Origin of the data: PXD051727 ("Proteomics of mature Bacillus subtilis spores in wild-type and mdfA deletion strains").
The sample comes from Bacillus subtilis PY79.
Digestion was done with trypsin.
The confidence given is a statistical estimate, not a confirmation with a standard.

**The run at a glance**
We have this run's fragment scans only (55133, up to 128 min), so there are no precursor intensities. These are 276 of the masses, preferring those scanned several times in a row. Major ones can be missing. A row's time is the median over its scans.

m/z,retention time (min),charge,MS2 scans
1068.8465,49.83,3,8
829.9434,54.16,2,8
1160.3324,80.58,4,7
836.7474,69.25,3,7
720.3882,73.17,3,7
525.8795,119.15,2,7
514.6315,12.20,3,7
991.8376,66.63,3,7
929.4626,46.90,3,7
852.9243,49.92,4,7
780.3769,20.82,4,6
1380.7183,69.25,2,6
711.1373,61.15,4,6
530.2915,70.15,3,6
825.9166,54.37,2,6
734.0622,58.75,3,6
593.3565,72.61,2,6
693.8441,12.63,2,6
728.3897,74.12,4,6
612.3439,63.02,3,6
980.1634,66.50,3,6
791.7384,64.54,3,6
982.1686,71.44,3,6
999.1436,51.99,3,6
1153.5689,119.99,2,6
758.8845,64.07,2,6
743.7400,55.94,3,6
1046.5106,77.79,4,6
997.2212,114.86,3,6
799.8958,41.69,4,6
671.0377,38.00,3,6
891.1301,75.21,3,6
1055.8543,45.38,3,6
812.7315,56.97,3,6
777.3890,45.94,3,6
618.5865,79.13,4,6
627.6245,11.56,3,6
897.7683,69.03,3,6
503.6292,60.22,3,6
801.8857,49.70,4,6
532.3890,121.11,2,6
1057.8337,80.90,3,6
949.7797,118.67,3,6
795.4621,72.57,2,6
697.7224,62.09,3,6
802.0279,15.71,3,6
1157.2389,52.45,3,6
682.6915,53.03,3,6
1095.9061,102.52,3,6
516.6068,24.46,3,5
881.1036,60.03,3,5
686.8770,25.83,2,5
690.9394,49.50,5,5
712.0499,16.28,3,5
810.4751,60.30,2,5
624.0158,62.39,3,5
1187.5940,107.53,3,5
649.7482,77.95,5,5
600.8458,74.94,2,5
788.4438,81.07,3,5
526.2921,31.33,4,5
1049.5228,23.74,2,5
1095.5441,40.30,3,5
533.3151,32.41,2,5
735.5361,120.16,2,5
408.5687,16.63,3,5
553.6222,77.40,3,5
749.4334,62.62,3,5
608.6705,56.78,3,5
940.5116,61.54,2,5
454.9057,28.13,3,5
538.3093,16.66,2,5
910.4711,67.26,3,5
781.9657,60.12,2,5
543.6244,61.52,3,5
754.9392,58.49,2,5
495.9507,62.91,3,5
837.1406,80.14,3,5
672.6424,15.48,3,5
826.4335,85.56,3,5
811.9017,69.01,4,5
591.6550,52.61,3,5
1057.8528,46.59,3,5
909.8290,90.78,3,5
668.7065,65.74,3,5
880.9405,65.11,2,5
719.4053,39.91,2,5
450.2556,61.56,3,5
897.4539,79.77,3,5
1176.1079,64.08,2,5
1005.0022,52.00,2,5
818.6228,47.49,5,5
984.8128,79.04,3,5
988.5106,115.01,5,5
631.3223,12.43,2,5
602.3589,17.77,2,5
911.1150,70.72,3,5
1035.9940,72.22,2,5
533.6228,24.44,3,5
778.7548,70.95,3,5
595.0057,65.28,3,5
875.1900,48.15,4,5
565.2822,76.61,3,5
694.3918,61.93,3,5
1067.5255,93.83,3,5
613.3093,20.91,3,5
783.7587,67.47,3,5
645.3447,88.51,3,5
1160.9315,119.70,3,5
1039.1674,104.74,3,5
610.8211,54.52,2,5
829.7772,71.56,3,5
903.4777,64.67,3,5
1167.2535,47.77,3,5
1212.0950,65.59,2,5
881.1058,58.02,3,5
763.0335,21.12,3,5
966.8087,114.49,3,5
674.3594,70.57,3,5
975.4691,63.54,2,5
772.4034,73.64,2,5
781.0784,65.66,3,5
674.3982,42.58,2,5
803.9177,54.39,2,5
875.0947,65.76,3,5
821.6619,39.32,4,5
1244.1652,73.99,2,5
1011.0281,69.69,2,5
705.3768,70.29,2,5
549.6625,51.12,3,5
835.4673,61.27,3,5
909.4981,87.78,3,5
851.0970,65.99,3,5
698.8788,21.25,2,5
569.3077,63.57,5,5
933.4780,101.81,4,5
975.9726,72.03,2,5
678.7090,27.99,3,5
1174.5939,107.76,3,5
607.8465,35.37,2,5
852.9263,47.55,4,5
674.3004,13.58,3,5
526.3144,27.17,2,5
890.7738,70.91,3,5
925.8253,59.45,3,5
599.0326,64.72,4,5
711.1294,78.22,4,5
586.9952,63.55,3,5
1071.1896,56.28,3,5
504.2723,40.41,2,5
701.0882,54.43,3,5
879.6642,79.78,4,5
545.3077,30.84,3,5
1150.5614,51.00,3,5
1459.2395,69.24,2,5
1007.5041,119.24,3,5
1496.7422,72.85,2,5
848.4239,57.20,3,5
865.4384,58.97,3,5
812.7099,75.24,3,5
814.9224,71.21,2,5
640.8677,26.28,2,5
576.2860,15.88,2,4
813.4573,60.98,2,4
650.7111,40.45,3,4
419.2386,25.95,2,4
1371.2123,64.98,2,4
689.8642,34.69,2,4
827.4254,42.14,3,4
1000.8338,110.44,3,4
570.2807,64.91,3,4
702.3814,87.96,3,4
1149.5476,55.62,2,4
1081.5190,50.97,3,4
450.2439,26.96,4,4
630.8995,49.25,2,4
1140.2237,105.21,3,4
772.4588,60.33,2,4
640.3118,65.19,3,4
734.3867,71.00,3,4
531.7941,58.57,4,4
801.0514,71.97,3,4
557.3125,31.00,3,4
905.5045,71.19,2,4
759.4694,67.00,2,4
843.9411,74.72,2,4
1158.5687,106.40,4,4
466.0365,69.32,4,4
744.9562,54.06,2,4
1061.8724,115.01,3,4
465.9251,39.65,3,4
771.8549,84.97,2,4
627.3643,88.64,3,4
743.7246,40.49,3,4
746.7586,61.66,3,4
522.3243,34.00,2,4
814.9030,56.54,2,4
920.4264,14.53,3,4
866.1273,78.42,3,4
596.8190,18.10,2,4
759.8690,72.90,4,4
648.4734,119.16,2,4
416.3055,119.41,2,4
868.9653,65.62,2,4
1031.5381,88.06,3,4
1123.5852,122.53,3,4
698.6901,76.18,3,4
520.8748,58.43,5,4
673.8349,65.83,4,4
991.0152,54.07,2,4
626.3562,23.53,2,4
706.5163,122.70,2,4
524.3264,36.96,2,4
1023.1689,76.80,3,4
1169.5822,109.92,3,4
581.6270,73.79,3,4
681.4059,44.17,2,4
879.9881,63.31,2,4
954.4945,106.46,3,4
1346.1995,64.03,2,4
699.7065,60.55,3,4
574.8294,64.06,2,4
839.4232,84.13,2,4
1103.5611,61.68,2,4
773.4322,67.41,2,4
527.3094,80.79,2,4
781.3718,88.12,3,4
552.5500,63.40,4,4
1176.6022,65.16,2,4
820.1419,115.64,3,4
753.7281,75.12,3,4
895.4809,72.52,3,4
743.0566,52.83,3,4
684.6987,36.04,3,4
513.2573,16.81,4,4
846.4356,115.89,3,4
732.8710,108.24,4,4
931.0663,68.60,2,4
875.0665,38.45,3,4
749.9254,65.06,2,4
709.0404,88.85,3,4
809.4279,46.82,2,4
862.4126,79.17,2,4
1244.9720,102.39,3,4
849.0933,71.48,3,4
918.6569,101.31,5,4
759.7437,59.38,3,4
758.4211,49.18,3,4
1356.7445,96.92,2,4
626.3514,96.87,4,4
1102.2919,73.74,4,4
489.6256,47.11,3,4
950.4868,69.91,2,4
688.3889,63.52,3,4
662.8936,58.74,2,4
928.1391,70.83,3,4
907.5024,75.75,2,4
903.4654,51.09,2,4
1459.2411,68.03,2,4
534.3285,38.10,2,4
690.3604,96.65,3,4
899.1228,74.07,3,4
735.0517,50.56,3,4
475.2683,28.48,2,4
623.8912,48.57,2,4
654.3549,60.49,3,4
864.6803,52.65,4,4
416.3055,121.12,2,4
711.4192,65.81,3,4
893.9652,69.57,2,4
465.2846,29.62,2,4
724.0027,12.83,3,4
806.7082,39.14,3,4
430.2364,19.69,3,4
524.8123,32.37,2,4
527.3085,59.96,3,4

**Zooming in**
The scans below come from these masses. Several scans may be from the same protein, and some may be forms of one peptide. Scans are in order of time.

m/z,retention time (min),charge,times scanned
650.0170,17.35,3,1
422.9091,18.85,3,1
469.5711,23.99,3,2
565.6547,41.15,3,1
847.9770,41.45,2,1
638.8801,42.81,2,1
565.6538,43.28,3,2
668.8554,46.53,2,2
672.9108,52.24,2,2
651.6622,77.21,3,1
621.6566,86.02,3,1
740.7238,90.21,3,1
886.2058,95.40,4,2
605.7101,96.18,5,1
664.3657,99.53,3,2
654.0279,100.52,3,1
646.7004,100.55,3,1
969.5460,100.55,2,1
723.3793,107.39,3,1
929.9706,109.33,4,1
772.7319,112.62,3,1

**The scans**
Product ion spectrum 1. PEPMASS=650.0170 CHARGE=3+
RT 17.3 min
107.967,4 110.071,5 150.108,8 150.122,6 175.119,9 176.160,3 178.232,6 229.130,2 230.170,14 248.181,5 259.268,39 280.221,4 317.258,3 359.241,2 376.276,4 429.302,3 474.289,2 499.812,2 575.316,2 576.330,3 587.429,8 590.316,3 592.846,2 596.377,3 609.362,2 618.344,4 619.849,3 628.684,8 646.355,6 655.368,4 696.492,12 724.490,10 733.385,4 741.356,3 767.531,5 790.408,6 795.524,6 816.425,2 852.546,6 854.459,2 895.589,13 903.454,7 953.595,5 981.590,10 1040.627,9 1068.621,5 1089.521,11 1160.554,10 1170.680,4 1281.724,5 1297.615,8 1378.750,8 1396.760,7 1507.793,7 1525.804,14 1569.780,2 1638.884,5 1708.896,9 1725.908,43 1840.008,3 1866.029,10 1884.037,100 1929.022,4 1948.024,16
Possible peptides:
* [TMT6plex]-K[TMT6plex]HAGESM[Oxidation]SASEIAR (99%)
Ions assigned: {"y1": 175.119, "y3": 359.241, "y5": 575.316, "y6": 646.355, "y7": 733.385, "b1": 587.429, "b2": 724.490, "b3": 795.524, "b4": 852.546, "b5": 981.590, "b6": 1068.621, "y2-NH3": 229.130, "y8-CH4SO": 816.425, "y9-CH4SO": 903.454, "y11-CH4SO": 1089.521, "y12-CH4SO": 1160.554, "y13-CH4SO": 1297.615, "b10-CH4SO": 1396.760, "b11-CH4SO": 1525.804, "b12-CH4SO": 1638.884, "a2": 696.492, "a3": 767.531, "a5": 953.595, "a6": 1040.627, "precursor-CH4SO³⁺": 628.684, "precursor": 1948.024, "imm H": 110.071, "tag ion": 230.170}

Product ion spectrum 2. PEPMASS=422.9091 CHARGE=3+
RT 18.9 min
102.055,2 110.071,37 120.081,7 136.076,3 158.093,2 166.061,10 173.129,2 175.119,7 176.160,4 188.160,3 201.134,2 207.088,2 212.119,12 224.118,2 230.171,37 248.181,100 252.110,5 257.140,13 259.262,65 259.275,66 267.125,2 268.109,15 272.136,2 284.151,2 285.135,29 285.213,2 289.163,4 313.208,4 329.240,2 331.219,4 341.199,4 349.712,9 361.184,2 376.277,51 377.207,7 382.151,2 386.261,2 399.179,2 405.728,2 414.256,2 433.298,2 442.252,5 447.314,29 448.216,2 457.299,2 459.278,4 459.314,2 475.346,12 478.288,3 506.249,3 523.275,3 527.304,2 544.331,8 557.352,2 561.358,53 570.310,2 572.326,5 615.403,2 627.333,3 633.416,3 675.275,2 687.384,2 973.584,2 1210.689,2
Possible peptides:
* [TMT6plex]-M[Oxidation]EQGTVK[TMT6plex] (90%)
Ions assigned: {"y1": 376.277, "y2": 475.346, "y4": 633.416, "b1": 377.207, "b2": 506.249, "y4-H2O": 615.403, "b2-CH4SO": 442.252, "b3-CH4SO": 570.310, "b4-CH4SO": 627.333, "imm E": 102.055, "tag ion": 230.171}

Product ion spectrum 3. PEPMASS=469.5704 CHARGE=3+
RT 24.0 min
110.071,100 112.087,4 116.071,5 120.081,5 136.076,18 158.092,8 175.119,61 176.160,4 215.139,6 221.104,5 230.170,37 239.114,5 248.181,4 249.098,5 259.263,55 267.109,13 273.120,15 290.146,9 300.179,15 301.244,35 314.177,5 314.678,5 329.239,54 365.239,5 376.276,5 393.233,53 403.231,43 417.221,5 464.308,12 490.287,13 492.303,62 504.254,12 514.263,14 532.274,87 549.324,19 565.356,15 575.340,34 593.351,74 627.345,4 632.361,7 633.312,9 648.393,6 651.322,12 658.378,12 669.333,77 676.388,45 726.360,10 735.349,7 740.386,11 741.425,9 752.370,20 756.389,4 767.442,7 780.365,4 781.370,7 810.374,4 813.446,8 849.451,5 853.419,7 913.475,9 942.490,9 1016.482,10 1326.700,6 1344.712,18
Possible peptides:
* [TMT6plex]-YPHEFSGGQR (99%)
Ions assigned: {"y1": 175.119, "y4": 417.221, "y5": 504.254, "y6": 651.322, "y7": 780.365, "b1": 393.233, "b2": 490.287, "b3": 627.345, "b3²⁺": 314.177, "b4": 756.389, "y1-NH3": 158.092, "y6-H2O": 633.312, "a1": 365.239, "imm H": 110.071, "imm R-NH3": 112.087, "imm F": 120.081, "imm Y": 136.076, "tag ion": 230.170}

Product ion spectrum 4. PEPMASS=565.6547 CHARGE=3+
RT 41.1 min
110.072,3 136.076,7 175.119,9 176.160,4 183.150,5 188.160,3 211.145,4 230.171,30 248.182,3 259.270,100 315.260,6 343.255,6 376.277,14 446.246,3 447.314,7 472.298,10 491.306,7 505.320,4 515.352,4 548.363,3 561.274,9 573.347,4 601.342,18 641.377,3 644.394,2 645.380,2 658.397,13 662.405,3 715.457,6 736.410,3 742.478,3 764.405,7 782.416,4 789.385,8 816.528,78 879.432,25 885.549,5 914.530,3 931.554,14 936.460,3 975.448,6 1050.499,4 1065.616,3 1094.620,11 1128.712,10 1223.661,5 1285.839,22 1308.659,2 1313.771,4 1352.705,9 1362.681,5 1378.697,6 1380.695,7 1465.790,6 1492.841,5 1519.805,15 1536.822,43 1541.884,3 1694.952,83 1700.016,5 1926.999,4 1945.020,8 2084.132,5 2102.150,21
Possible peptides:
* [TMT6plex]-LEEYN[Deamidated]GNLK[TMT6plex]R (99%)
Ions assigned: {"y1": 175.119, "y5": 816.528, "y6": 931.554, "y7": 1094.620, "y8": 1223.661, "y9": 1352.705, "b1": 343.255, "b2": 472.298, "b3": 601.342, "b4": 764.405, "b5": 879.432, "b6": 936.460, "b7": 1050.499, "y2-NH3": 515.352, "y4-NH3": 742.478, "y6-NH3": 914.530, "a1": 315.260, "a3": 573.347, "a4": 736.410, "precursor": 1694.952, "imm Y": 136.076, "tag ion": 230.171}

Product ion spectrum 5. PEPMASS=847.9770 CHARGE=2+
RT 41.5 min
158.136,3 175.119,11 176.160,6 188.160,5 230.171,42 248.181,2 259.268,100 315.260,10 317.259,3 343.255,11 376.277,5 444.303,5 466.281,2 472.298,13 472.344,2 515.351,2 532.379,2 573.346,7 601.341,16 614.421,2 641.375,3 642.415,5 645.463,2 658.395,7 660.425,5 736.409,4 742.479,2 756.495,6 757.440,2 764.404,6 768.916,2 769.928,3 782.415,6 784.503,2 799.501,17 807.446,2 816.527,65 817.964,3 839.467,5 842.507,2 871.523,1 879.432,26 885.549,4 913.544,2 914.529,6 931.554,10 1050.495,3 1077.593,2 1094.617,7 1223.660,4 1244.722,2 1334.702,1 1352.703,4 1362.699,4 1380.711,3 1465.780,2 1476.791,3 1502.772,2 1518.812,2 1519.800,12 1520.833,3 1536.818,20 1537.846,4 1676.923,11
The same neutral mass as scan 4, at another charge and at about the same time. Shared peaks include scan 4's b5, b7, y1, y5, y6, y7, y8 and y9.
Possible peptides:
* [TMT6plex]-LEEYN[Deamidated]GNLK[TMT6plex]R (99%)
Ions assigned: {"y1": 175.119, "y2": 532.379, "y3": 645.463, "y5": 816.527, "y6": 931.554, "y6²⁺": 466.281, "y7": 1094.617, "y8": 1223.660, "y9": 1352.703, "b1": 343.255, "b2": 472.298, "b3": 601.341, "b4": 764.404, "b5": 879.432, "b7": 1050.495, "b9": 1520.833, "y2-NH3": 515.351, "y4-NH3": 742.479, "y5-NH3": 799.501, "y6-NH3": 914.529, "y7-NH3": 1077.593, "y9-H2O": 1334.702, "a1": 315.260, "a2": 444.303, "a3": 573.346, "a4": 736.409, "precursor-NH3²⁺": 839.467, "int(GNLK[TMT6plex])": 642.415, "tag ion": 230.171}

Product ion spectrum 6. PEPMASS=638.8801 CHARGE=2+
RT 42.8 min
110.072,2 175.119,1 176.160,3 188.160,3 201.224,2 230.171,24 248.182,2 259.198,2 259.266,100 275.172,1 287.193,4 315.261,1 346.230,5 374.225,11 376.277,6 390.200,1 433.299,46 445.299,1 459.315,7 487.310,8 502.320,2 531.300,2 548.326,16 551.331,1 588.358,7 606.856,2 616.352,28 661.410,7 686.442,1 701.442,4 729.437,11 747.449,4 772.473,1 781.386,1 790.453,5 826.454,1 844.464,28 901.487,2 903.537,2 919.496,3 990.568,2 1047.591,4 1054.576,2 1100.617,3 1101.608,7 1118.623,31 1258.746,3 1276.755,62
Possible peptides:
* [TMT6plex]-GSIELN[Deamidated]GK[TMT6plex] (99%)
Ions assigned: {"y1": 376.277, "y2": 433.299, "y3": 548.326, "y4": 661.410, "y5": 790.453, "y6": 903.537, "y7": 990.568, "b1": 287.193, "b2": 374.225, "b3": 487.310, "b4": 616.352, "b5": 729.437, "b6": 844.464, "b7": 901.487, "y3-NH3": 531.300, "b6-H2O": 826.454, "a1": 259.198, "a2": 346.230, "a3": 459.315, "a4": 588.358, "a5": 701.442, "precursor": 1276.755, "tag ion": 230.171}

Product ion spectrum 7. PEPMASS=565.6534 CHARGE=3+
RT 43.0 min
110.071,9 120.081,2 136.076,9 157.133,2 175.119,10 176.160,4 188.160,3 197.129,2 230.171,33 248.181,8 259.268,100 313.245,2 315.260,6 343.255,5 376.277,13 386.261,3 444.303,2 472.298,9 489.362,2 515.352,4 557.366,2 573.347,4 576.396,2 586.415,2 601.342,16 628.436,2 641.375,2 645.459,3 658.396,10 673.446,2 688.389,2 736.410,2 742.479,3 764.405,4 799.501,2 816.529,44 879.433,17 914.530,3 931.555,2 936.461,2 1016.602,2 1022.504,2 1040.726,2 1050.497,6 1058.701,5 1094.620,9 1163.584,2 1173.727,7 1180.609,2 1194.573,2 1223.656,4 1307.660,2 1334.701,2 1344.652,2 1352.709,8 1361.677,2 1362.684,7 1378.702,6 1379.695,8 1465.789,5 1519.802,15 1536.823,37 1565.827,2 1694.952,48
Same neutral mass as scan 5, at another charge, but 2 min later. The peaks in common include scan 5's b7, y1, y3, y5, y6, y7, y8 and y9.
Possible peptides:
* [TMT6plex]-LEEYN[Deamidated]GNLK[TMT6plex]R (99%)
Ions assigned: {"y1": 175.119, "y3": 645.459, "y5": 816.529, "y6": 931.555, "y7": 1094.620, "y8": 1223.656, "y9": 1352.709, "b1": 343.255, "b2": 472.298, "b3": 601.342, "b4": 764.405, "b5": 879.433, "b6": 936.461, "b7": 1050.497, "b8": 1163.584, "y2-NH3": 515.352, "y3-NH3": 628.436, "y4-NH3": 742.479, "y5-NH3": 799.501, "y6-NH3": 914.530, "y9-H2O": 1334.701, "a1": 315.260, "a2": 444.303, "a3": 573.347, "a4": 736.410, "a7": 1022.504, "precursor": 1694.952, "imm Y": 136.076, "tag ion": 230.171}

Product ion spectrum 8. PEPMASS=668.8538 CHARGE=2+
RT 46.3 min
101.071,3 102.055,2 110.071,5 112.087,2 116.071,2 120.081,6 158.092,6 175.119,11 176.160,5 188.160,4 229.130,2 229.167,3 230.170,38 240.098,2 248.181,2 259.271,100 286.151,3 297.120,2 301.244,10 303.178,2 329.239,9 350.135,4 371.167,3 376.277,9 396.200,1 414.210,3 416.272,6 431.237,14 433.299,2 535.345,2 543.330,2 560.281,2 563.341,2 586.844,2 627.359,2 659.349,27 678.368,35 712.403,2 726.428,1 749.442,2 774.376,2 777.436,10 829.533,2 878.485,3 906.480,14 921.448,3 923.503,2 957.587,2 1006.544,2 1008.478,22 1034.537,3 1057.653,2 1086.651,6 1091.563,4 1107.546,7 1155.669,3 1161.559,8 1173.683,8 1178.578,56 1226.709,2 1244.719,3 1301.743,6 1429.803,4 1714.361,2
Possible peptides:
* [TMT6plex]-VSFDVEQGAR (99%)
Ions assigned: {"y1": 175.119, "y3": 303.178, "y4": 431.237, "y5": 560.281, "y6": 659.349, "y7": 774.376, "y8": 921.448, "y9": 1008.478, "b1": 329.239, "b2": 416.272, "b3": 563.341, "b4": 678.368, "b5": 777.436, "b6": 906.480, "b7": 1034.537, "b8": 1091.563, "y1-NH3": 158.092, "y2-NH3": 229.130, "y3-NH3": 286.151, "y4-NH3": 414.210, "a1": 301.244, "a3": 535.345, "a5": 749.442, "a6": 878.485, "a7": 1006.544, "int(SFD)": 350.135, "imm Q": 101.071, "imm E": 102.055, "imm R-NH3": 112.087, "imm F": 120.081, "tag ion": 230.170}

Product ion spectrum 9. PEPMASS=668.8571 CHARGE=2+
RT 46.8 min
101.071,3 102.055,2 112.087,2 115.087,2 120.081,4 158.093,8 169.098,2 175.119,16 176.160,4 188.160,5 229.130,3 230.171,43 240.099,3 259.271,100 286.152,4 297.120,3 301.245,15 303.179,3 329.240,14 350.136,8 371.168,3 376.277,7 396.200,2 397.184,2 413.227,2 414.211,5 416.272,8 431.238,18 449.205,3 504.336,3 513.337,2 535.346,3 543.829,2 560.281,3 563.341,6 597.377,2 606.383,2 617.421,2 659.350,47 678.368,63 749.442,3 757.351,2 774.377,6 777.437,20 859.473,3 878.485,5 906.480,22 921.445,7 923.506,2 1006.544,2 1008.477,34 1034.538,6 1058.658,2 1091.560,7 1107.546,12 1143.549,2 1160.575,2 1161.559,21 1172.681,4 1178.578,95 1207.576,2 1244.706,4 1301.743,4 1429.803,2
Same precursor as scan 8. The peaks in common include that scan's y1, y3, y4, y5, y6, y7, y8 and y9.
Possible peptides:
* [TMT6plex]-VSFDVEQGAR (99%)
Ions assigned: {"y1": 175.119, "y3": 303.179, "y4": 431.238, "y5": 560.281, "y6": 659.350, "y7": 774.377, "y8": 921.445, "y9": 1008.477, "b1": 329.240, "b2": 416.272, "b3": 563.341, "b4": 678.368, "b5": 777.437, "b6": 906.480, "b7": 1034.538, "b8": 1091.560, "y1-NH3": 158.093, "y2-NH3": 229.130, "y3-NH3": 286.152, "y4-H2O": 413.227, "y4-NH3": 414.211, "y7-NH3": 757.351, "a1": 301.245, "a3": 535.346, "a5": 749.442, "a6": 878.485, "a7": 1006.544, "int(SFD)": 350.136, "int(SFDV)": 449.205, "imm Q": 101.071, "imm E": 102.055, "imm R-NH3": 112.087, "imm F": 120.081, "tag ion": 230.171}

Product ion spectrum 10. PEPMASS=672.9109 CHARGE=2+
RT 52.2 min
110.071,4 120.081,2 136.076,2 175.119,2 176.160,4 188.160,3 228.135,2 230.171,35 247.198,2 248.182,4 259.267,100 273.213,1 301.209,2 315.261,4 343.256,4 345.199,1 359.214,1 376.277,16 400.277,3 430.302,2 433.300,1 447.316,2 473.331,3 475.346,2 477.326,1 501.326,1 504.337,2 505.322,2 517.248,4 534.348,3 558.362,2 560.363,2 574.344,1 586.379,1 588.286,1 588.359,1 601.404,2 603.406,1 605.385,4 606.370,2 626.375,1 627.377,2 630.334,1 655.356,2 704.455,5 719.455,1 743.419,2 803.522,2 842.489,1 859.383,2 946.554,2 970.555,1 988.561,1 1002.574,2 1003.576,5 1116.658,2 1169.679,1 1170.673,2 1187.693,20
Possible peptides:
* [TMT6plex]-LGPELTEK[TMT6plex] (90%)
Ions assigned: {"y1": 376.277, "y2": 505.322, "y3": 606.370, "y4": 719.455, "y7": 1002.574, "b1": 343.256, "b2": 400.277, "b4": 626.375, "y3-H2O": 588.359, "a1": 315.261, "tag ion": 230.171}

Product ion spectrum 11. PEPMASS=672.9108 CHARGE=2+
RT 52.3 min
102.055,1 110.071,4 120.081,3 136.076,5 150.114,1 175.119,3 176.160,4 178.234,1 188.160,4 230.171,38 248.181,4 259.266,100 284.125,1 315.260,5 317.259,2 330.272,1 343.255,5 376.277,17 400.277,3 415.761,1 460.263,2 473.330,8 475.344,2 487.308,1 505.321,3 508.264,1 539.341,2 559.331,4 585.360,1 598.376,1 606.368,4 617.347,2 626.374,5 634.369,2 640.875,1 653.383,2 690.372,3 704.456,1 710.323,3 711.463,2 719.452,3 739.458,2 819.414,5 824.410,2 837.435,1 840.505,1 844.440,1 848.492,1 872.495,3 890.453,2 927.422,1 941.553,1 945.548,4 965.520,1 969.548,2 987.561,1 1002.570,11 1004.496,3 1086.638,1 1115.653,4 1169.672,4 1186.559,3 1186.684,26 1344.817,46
Same precursor as scan 10 and at about the same time. Shared peaks include that scan's b1, b2, b4, y1, y2, y3, y4 and y7.
Possible peptides:
* [TMT6plex]-LGPELTEK[TMT6plex] (99%)
Ions assigned: {"y1": 376.277, "y2": 505.321, "y3": 606.368, "y4": 719.452, "y5": 848.492, "y6": 945.548, "y7": 1002.570, "b1": 343.255, "b2": 400.277, "b4": 626.374, "b5": 739.458, "b6": 840.505, "b7": 969.548, "y2-H2O": 487.308, "a1": 315.260, "a4": 598.376, "a5": 711.463, "a7": 941.553, "precursor": 1344.817, "imm E": 102.055, "tag ion": 230.171}

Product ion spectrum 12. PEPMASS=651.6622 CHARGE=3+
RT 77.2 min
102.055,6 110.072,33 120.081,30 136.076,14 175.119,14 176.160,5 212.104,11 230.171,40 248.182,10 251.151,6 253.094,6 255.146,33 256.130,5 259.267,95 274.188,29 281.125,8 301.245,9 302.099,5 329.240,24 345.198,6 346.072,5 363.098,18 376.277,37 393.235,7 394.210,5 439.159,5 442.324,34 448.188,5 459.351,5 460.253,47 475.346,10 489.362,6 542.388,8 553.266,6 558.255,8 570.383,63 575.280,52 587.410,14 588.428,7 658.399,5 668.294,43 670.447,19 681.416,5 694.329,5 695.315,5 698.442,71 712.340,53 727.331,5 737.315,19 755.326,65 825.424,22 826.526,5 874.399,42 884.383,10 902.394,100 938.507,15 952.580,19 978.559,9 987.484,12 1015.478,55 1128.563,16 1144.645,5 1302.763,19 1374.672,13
Possible peptides:
* [TMT6plex]-YC[Carbamidomethyl]DSFIILHN[Deamidated]GEVR (99%)
Ions assigned: {"y1": 175.119, "y2": 274.188, "y4": 460.253, "y5": 575.280, "y6": 712.340, "y7": 825.424, "y8": 938.507, "b1": 393.235, "b2": 553.266, "b3": 668.294, "b4": 755.326, "b5": 902.394, "b6": 1015.478, "b7": 1128.563, "y5-NH3": 558.255, "y6-H2O": 694.329, "y6-NH3": 695.315, "b4-H2O": 737.315, "b5-H2O": 884.383, "a4": 727.331, "a5": 874.399, "a6": 987.484, "int(LH)": 251.151, "int(HN[Deamidated])": 253.094, "int(N[Deamidated]GE)": 302.099, "int(C[Carbamidomethyl]DS)": 363.098, "int(HN[Deamidated]GE)": 439.159, "imm E": 102.055, "imm H": 110.072, "imm F": 120.081, "imm Y": 136.076, "tag ion": 230.171}

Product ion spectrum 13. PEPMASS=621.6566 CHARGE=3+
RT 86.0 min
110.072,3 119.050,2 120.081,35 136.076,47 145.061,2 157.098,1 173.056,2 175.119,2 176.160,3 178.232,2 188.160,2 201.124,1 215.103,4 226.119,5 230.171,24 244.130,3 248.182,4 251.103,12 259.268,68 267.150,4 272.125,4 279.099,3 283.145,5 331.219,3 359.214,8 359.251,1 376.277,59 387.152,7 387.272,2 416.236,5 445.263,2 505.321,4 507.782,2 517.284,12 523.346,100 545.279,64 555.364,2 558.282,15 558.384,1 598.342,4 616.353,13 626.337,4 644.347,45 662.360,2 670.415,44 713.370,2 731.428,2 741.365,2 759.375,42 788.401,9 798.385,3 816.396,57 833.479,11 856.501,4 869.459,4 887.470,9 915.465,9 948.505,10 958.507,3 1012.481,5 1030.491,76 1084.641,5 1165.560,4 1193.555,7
Possible peptides: unidentified

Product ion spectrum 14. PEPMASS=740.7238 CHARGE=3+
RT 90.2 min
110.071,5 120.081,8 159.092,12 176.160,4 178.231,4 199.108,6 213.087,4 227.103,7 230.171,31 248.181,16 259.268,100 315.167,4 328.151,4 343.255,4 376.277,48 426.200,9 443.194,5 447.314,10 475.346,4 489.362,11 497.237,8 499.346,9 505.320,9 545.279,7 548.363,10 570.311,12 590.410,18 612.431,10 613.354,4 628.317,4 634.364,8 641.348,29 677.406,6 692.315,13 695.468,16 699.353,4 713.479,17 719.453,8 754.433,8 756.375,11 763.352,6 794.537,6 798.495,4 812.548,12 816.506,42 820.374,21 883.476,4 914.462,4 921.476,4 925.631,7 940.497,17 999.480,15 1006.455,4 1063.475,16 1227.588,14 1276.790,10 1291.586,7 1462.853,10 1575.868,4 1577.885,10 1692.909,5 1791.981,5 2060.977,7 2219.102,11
Possible peptides:
* [TMT6plex]-GEEM[Oxidation]AGWGLDLPETIK[TMT6plex] (99%)
Ions assigned: {"y1": 376.277, "y2": 489.362, "y3": 590.410, "y4": 719.453, "y5": 816.506, "b3": 545.279, "b4": 692.315, "b5": 763.352, "b6": 820.374, "b7": 1006.455, "b8": 1063.475, "b10": 1291.586, "y5-H2O": 798.495, "b4-CH4SO": 628.317, "b5-CH4SO": 699.353, "b6-CH4SO": 756.375, "b8-CH4SO": 999.480, "b10-CH4SO": 1227.588, "int(PET)": 328.151, "imm W": 159.092, "tag ion": 230.171}

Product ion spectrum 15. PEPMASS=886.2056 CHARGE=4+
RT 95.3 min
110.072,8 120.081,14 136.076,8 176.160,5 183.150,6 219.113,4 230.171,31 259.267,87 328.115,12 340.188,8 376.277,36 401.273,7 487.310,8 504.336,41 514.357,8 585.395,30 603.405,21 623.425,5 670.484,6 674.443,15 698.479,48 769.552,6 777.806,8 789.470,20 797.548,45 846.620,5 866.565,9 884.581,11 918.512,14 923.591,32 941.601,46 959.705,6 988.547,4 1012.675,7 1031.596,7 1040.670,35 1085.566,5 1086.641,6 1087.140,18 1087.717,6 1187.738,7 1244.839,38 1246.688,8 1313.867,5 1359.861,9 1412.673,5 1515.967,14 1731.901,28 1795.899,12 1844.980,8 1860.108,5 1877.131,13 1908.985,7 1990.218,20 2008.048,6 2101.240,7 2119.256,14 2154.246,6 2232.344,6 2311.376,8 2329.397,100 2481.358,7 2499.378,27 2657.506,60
Possible peptides:
* [TMT6plex]-EQFGM[Oxidation]K[TMT6plex]DAALDDLYLELTK[TMT6plex]EDAGHE (30%)
Ions assigned: {"b12": 1795.899, "b13": 1908.985, "b7-CH4SO": 1246.688, "b12-CH4SO": 1731.901, "b13-CH4SO": 1844.980, "b14-CH4SO": 2008.048, "imm H": 110.072, "imm F": 120.081, "imm Y": 136.076, "tag ion": 230.171}

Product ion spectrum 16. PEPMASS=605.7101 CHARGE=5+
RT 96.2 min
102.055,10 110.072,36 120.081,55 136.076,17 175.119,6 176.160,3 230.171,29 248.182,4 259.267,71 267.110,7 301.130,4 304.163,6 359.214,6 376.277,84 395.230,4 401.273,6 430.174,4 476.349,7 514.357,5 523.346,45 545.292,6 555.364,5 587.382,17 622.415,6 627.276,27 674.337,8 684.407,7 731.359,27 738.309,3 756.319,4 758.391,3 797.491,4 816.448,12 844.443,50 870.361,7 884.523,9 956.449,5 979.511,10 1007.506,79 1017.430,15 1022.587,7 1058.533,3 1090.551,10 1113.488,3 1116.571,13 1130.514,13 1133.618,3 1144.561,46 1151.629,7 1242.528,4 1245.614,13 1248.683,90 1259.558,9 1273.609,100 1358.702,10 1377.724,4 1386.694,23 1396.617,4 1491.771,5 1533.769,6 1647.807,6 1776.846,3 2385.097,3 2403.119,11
Possible peptides:
* [TMT6plex]-EWEGLYHEIFNEPEREDVFK[TMT6plex] (99%)
Ions assigned: {"y1": 376.277, "y2": 523.346, "y3": 622.415, "y6": 1022.587, "y7": 1151.629, "y8": 1248.683, "y9": 1377.724, "y10": 1491.771, "b1": 359.214, "b2": 545.292, "b3": 674.337, "b4": 731.359, "b5": 844.443, "b6": 1007.506, "b7": 1144.561, "b8": 1273.609, "b9": 1386.694, "b10": 1533.769, "b11": 1647.807, "b12": 1776.846, "b17": 2403.119, "y7-H2O": 1133.618, "b17-H2O": 2385.097, "a5": 816.448, "a6": 979.511, "a7": 1116.571, "a8": 1245.614, "a9": 1358.702, "int(HE)": 267.110, "int(YH)": 301.130, "int(YHE)": 430.174, "int(PERED)": 627.276, "imm E": 102.055, "imm H": 110.072, "imm F": 120.081, "imm Y": 136.076, "tag ion": 230.171}

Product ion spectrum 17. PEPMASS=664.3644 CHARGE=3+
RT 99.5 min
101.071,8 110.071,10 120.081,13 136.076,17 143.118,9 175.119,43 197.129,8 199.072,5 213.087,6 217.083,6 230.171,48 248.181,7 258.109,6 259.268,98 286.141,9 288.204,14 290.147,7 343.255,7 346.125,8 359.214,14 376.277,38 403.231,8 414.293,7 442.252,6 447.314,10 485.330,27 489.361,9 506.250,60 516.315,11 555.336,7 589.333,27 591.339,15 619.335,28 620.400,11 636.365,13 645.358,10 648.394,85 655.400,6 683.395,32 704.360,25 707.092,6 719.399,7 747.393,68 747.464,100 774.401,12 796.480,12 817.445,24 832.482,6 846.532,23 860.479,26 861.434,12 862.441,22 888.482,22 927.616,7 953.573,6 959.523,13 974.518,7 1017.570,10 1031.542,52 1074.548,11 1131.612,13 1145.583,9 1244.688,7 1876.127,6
Possible peptides:
* [TMT6plex]-EM[Oxidation]LQLVGLSEELLDR with an M+1 precursor (99%)
Ions assigned: {"y1": 175.119, "y2": 290.147, "y3": 403.231, "y4": 516.315, "y5": 645.358, "y6": 774.401, "y7": 861.434, "y8": 974.518, "y9": 1031.542, "b1": 359.214, "b2": 506.250, "b3": 619.335, "b4": 747.393, "b5": 860.479, "b2-CH4SO": 442.252, "b3-CH4SO": 555.336, "b4-CH4SO": 683.395, "b5-CH4SO": 796.480, "a3": 591.339, "a4": 719.399, "a5": 832.482, "int(SEE)": 346.125, "imm Q": 101.071, "tag ion": 230.171, "y7 isotope": 862.441}

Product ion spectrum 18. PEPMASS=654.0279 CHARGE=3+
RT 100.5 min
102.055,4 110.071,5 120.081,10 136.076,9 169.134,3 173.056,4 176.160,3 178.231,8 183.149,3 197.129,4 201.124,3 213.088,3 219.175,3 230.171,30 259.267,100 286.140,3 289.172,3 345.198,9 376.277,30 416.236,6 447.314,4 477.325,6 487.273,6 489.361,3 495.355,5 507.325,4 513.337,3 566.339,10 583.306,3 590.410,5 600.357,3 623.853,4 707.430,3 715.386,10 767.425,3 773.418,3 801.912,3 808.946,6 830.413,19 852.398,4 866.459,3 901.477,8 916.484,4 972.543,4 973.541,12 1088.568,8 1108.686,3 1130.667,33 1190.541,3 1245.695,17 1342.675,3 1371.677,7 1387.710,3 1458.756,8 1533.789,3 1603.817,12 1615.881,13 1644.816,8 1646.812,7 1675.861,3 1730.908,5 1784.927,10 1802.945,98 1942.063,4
Possible peptides:
* [TMT6plex]-DAALDDLYLELTK[TMT6plex] and a sodium ion in place of a proton (+21.982 Da), position not fixed by the fragments (90%)
Ions assigned: {"y1": 376.277, "y2": 477.325, "y3": 590.410, "y7": 1130.667, "y8": 1245.695, "y12": 1615.881, "b1": 345.198, "b2": 416.236, "b3": 487.273, "b4": 600.357, "b5": 715.386, "b6": 830.413, "imm Y": 136.076, "tag ion": 230.171}

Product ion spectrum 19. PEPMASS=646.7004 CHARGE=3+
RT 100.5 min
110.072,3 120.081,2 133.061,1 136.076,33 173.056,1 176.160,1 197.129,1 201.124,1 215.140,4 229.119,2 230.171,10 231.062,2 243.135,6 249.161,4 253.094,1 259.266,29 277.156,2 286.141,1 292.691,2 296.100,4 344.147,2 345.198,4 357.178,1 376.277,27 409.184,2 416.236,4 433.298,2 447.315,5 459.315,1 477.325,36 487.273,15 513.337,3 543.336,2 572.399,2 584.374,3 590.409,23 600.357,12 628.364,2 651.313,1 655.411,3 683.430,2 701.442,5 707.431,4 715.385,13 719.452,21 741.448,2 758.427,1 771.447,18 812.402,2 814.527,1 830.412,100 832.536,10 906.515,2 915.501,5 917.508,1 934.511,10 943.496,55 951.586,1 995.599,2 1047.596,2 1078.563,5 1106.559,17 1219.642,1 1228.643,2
Relative to scan 18, the neutral mass is about 21.98 Da lighter. Shared peaks include that scan's b2, b3, b4, b5, b6, y1, y2 and y3.
Possible peptides:
* [TMT6plex]-DAALDDLYLELTK[TMT6plex] (99%)
Ions assigned: {"y1": 376.277, "y2": 477.325, "y3": 590.409, "y4": 719.452, "y5": 832.536, "y6": 995.599, "b1": 345.198, "b2": 416.236, "b3": 487.273, "b4": 600.357, "b5": 715.385, "b6": 830.412, "b7": 943.496, "b8": 1106.559, "b9": 1219.642, "y2-H2O": 459.315, "y3-H2O": 572.399, "y4-H2O": 701.442, "y5-H2O": 814.527, "b6-H2O": 812.402, "a7": 915.501, "a8": 1078.563, "int(LT-H2O)": 197.129, "int(LD-CO)": 201.124, "int(LT)": 215.140, "int(LD)": 229.119, "int(DD)": 231.062, "int(LE)": 243.135, "int(LY-CO)": 249.161, "int(LY)": 277.156, "int(LDD)": 344.147, "imm Y": 136.076, "tag ion": 230.171}

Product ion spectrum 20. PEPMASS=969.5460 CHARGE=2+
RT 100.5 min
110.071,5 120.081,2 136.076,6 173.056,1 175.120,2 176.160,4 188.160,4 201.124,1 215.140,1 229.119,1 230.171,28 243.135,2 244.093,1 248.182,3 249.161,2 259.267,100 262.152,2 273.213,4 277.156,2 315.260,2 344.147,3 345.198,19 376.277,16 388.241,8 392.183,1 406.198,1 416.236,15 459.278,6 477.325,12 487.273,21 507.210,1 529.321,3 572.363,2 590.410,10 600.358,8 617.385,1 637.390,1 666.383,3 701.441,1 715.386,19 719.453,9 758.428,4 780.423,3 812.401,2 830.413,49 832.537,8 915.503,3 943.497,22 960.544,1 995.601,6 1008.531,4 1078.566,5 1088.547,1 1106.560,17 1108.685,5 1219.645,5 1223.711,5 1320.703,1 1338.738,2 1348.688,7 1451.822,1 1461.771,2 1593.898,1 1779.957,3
Same neutral mass as scan 19, in a different charge state and at about the same time. Recurring here: that scan's b8, b9, y1, y2, y3, y4, y5 and y6.
Possible peptides:
* [TMT6plex]-DAALDDLYLELTK[TMT6plex] (99%)
Ions assigned: {"y1": 376.277, "y2": 477.325, "y3": 590.410, "y4": 719.453, "y5": 832.537, "y6": 995.601, "y7": 1108.685, "y8": 1223.711, "y9": 1338.738, "y10": 1451.822, "y12": 1593.898, "b1": 345.198, "b2": 416.236, "b3": 487.273, "b4": 600.358, "b5": 715.386, "b6": 830.413, "b7": 943.497, "b8": 1106.560, "b9": 1219.645, "b10": 1348.688, "b11": 1461.771, "y4-H2O": 701.441, "b6-H2O": 812.401, "b8-H2O": 1088.547, "a2": 388.241, "a3": 459.278, "a4": 572.363, "a7": 915.503, "a8": 1078.566, "precursor-H2O²⁺": 960.544, "int(LD-CO)": 201.124, "int(LT)": 215.140, "int(LD)": 229.119, "int(LE)": 243.135, "int(LY-CO)": 249.161, "int(LY)": 277.156, "int(LDD)": 344.147, "int(DLY)": 392.183, "int(YLE)": 406.198, "int(DDLY)": 507.210, "imm Y": 136.076, "tag ion": 230.171}

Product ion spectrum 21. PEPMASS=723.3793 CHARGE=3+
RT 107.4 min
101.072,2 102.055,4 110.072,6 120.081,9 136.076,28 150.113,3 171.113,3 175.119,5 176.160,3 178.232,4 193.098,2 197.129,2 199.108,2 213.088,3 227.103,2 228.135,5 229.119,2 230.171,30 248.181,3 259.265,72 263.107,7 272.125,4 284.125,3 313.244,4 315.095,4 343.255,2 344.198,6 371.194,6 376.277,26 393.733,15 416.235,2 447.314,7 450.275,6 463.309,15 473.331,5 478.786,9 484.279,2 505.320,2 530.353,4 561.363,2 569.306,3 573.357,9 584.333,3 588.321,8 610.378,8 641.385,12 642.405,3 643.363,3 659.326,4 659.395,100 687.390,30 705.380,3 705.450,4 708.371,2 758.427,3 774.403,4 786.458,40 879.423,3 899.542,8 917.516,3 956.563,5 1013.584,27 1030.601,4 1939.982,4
Possible peptides:
* [TMT6plex]-GETLGVLGESGC[Carbamidomethyl]GK[TMT6plex]STTG (45%)
* [TMT6plex]-GETLGLVGESGC[Carbamidomethyl]GK[TMT6plex]STTG (30%)
The peaks leave doubt about the order of one residue pair.
Ions assigned (top candidate): {"b2": 416.235, "b5": 687.390, "b6": 786.458, "b7": 899.542, "b8": 956.563, "a5": 659.395, "imm E": 102.055, "tag ion": 230.171}

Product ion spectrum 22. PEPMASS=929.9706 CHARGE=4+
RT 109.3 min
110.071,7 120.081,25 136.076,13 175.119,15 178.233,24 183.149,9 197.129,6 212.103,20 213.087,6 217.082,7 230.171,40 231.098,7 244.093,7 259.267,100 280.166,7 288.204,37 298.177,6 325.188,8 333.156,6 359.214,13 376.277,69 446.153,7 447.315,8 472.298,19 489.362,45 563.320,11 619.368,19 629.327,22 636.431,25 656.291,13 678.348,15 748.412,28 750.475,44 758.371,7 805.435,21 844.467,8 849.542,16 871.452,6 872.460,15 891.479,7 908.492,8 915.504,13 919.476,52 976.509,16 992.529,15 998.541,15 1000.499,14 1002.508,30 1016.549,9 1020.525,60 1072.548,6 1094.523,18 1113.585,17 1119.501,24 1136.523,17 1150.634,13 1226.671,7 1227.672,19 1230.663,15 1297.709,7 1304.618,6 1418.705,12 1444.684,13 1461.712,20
Possible peptides:
* [TMT6plex]-EIFEGNTPLSENDIGVTEDQFDDAVNFLK[TMT6plex] with an M+2 precursor (95%)
Ions assigned: {"y1": 376.277, "y2": 489.362, "y3": 636.431, "y4": 750.475, "y5": 849.542, "y8": 1150.634, "y9": 1297.709, "b1": 359.214, "b2": 472.298, "b3": 619.368, "b4": 748.412, "b5": 805.435, "b6": 919.476, "b7": 1020.525, "b9": 1230.663, "b7-H2O": 1002.508, "a6": 891.479, "a7": 992.529, "int(TE-H2O)": 213.087, "int(SE)": 217.082, "int(TE)": 231.098, "int(EN)": 244.093, "int(PLS-H2O)": 280.166, "int(PLS)": 298.177, "int(SEND)": 446.153, "int(PLSEND)": 656.291, "imm F": 120.081, "tag ion": 230.171}

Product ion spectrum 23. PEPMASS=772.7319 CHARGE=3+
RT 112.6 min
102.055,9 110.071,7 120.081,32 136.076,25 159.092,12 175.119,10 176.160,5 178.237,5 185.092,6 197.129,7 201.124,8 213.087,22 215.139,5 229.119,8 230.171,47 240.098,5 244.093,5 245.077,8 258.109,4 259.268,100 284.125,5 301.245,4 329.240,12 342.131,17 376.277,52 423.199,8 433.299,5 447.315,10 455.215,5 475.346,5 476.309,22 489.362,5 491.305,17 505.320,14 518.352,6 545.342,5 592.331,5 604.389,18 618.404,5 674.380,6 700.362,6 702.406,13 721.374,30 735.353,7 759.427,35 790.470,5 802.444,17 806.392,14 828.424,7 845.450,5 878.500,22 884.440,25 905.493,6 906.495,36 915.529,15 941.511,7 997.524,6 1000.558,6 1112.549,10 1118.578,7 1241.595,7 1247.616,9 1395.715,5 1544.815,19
Possible peptides:
* [TMT6plex]-SFQEYIDEVDAWIDK[TMT6plex] (99%)
Ions assigned: {"y1": 376.277, "y2": 491.305, "y3": 604.389, "y4": 790.470, "b3": 592.331, "b4": 721.374, "b5": 884.440, "b6": 997.524, "b7": 1112.549, "b8": 1241.595, "imm E": 102.055, "imm F": 120.081, "imm Y": 136.076, "imm W": 159.092, "tag ion": 230.171}

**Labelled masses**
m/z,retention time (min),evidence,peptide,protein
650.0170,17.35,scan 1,[TMT6plex]-K[TMT6plex]HAGESM[Oxidation]SASEIAR,clpQ
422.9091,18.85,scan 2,[TMT6plex]-M[Oxidation]EQGTVK[TMT6plex],cspC
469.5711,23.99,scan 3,[TMT6plex]-YPHEFSGGQR,oppF (or a close relative)
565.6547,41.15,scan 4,[TMT6plex]-LEEYN[Deamidated]GNLK[TMT6plex]R,clpQ
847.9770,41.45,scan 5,[TMT6plex]-LEEYN[Deamidated]GNLK[TMT6plex]R,clpQ
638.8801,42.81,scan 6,[TMT6plex]-GSIELN[Deamidated]GK[TMT6plex],ecsA
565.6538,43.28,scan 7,[TMT6plex]-LEEYN[Deamidated]GNLK[TMT6plex]R,clpQ
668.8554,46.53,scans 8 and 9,[TMT6plex]-VSFDVEQGAR,cspC
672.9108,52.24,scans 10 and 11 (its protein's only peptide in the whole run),[TMT6plex]-LGPELTEK[TMT6plex],yjcQ (rests on one peptide)
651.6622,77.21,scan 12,[TMT6plex]-YC[Carbamidomethyl]DSFIILHN[Deamidated]GEVR,ecsA
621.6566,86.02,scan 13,unassigned,-
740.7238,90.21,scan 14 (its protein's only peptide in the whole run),[TMT6plex]-GEEM[Oxidation]AGWGLDLPETIK[TMT6plex],ecfAB (rests on one peptide)
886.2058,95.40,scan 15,[TMT6plex]-EQFGM[Oxidation]K[TMT6plex]DAALDDLYLELTK[TMT6plex]EDAGHE (only a guess),"ecsA, if the peptide is right"
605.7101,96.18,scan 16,[TMT6plex]-EWEGLYHEIFNEPEREDVFK[TMT6plex],ytpA
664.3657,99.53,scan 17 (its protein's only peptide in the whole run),[TMT6plex]-EM[Oxidation]LQLVGLSEELLDR with an M+1 precursor,ecfAB (rests on one peptide)
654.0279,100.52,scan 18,[TMT6plex]-DAALDDLYLELTK[TMT6plex] with a sodium ion in place of a proton (+21.982 Da) (unlocalised),ecsA
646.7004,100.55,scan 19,[TMT6plex]-DAALDDLYLELTK[TMT6plex],ecsA
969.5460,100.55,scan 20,[TMT6plex]-DAALDDLYLELTK[TMT6plex],ecsA
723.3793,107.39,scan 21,[TMT6plex]-GETLGVLGESGC[Carbamidomethyl]GK[TMT6plex]STTG (only a guess),-
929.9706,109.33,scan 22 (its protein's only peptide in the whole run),[TMT6plex]-EIFEGNTPLSENDIGVTEDQFDDAVNFLK[TMT6plex] with an M+2 precursor,yjcQ (rests on one peptide)
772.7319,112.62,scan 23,[TMT6plex]-SFQEYIDEVDAWIDK[TMT6plex],ytpA

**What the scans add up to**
- Scans 1, 4, 5 and 7: 2 peptides of ATP-dependent protease subunit ClpQ (clpQ, P39070). These scans cover residues 71-80 and 145-158 of its 181 residues.
- Scans 2, 8 and 9: 2 peptides of Cold shock protein CspC (cspC, P39158). These scans cover residues 1-7 and 47-56 of its 66 residues.
- Scans 6, 12, 18, 19 and 20: 3 peptides of ABC-type transporter ATP-binding protein EcsA (ecsA, P55339). These scans cover residues 58-65, 200-213 and 229-241 of its 247 residues. Scan 15 may belong here too.
- Scans 10, 11 and 22: 2 peptides of Uncharacterized protein YjcQ (yjcQ, O31639). These scans cover residues 13-41 and 61-68 of its 94 residues.
- Scans 14 and 17: 2 peptides of Energy-coupling factor transporter ATP-binding protein EcfA2 (ecfAB, P70970). These scans cover residues 114-128 and 224-239 of its 276 residues.
- Scans 16 and 23: 2 peptides of Phospholipase YtpA (ytpA, O34705). These scans cover residues 60-74 and 230-249 of its 259 residues.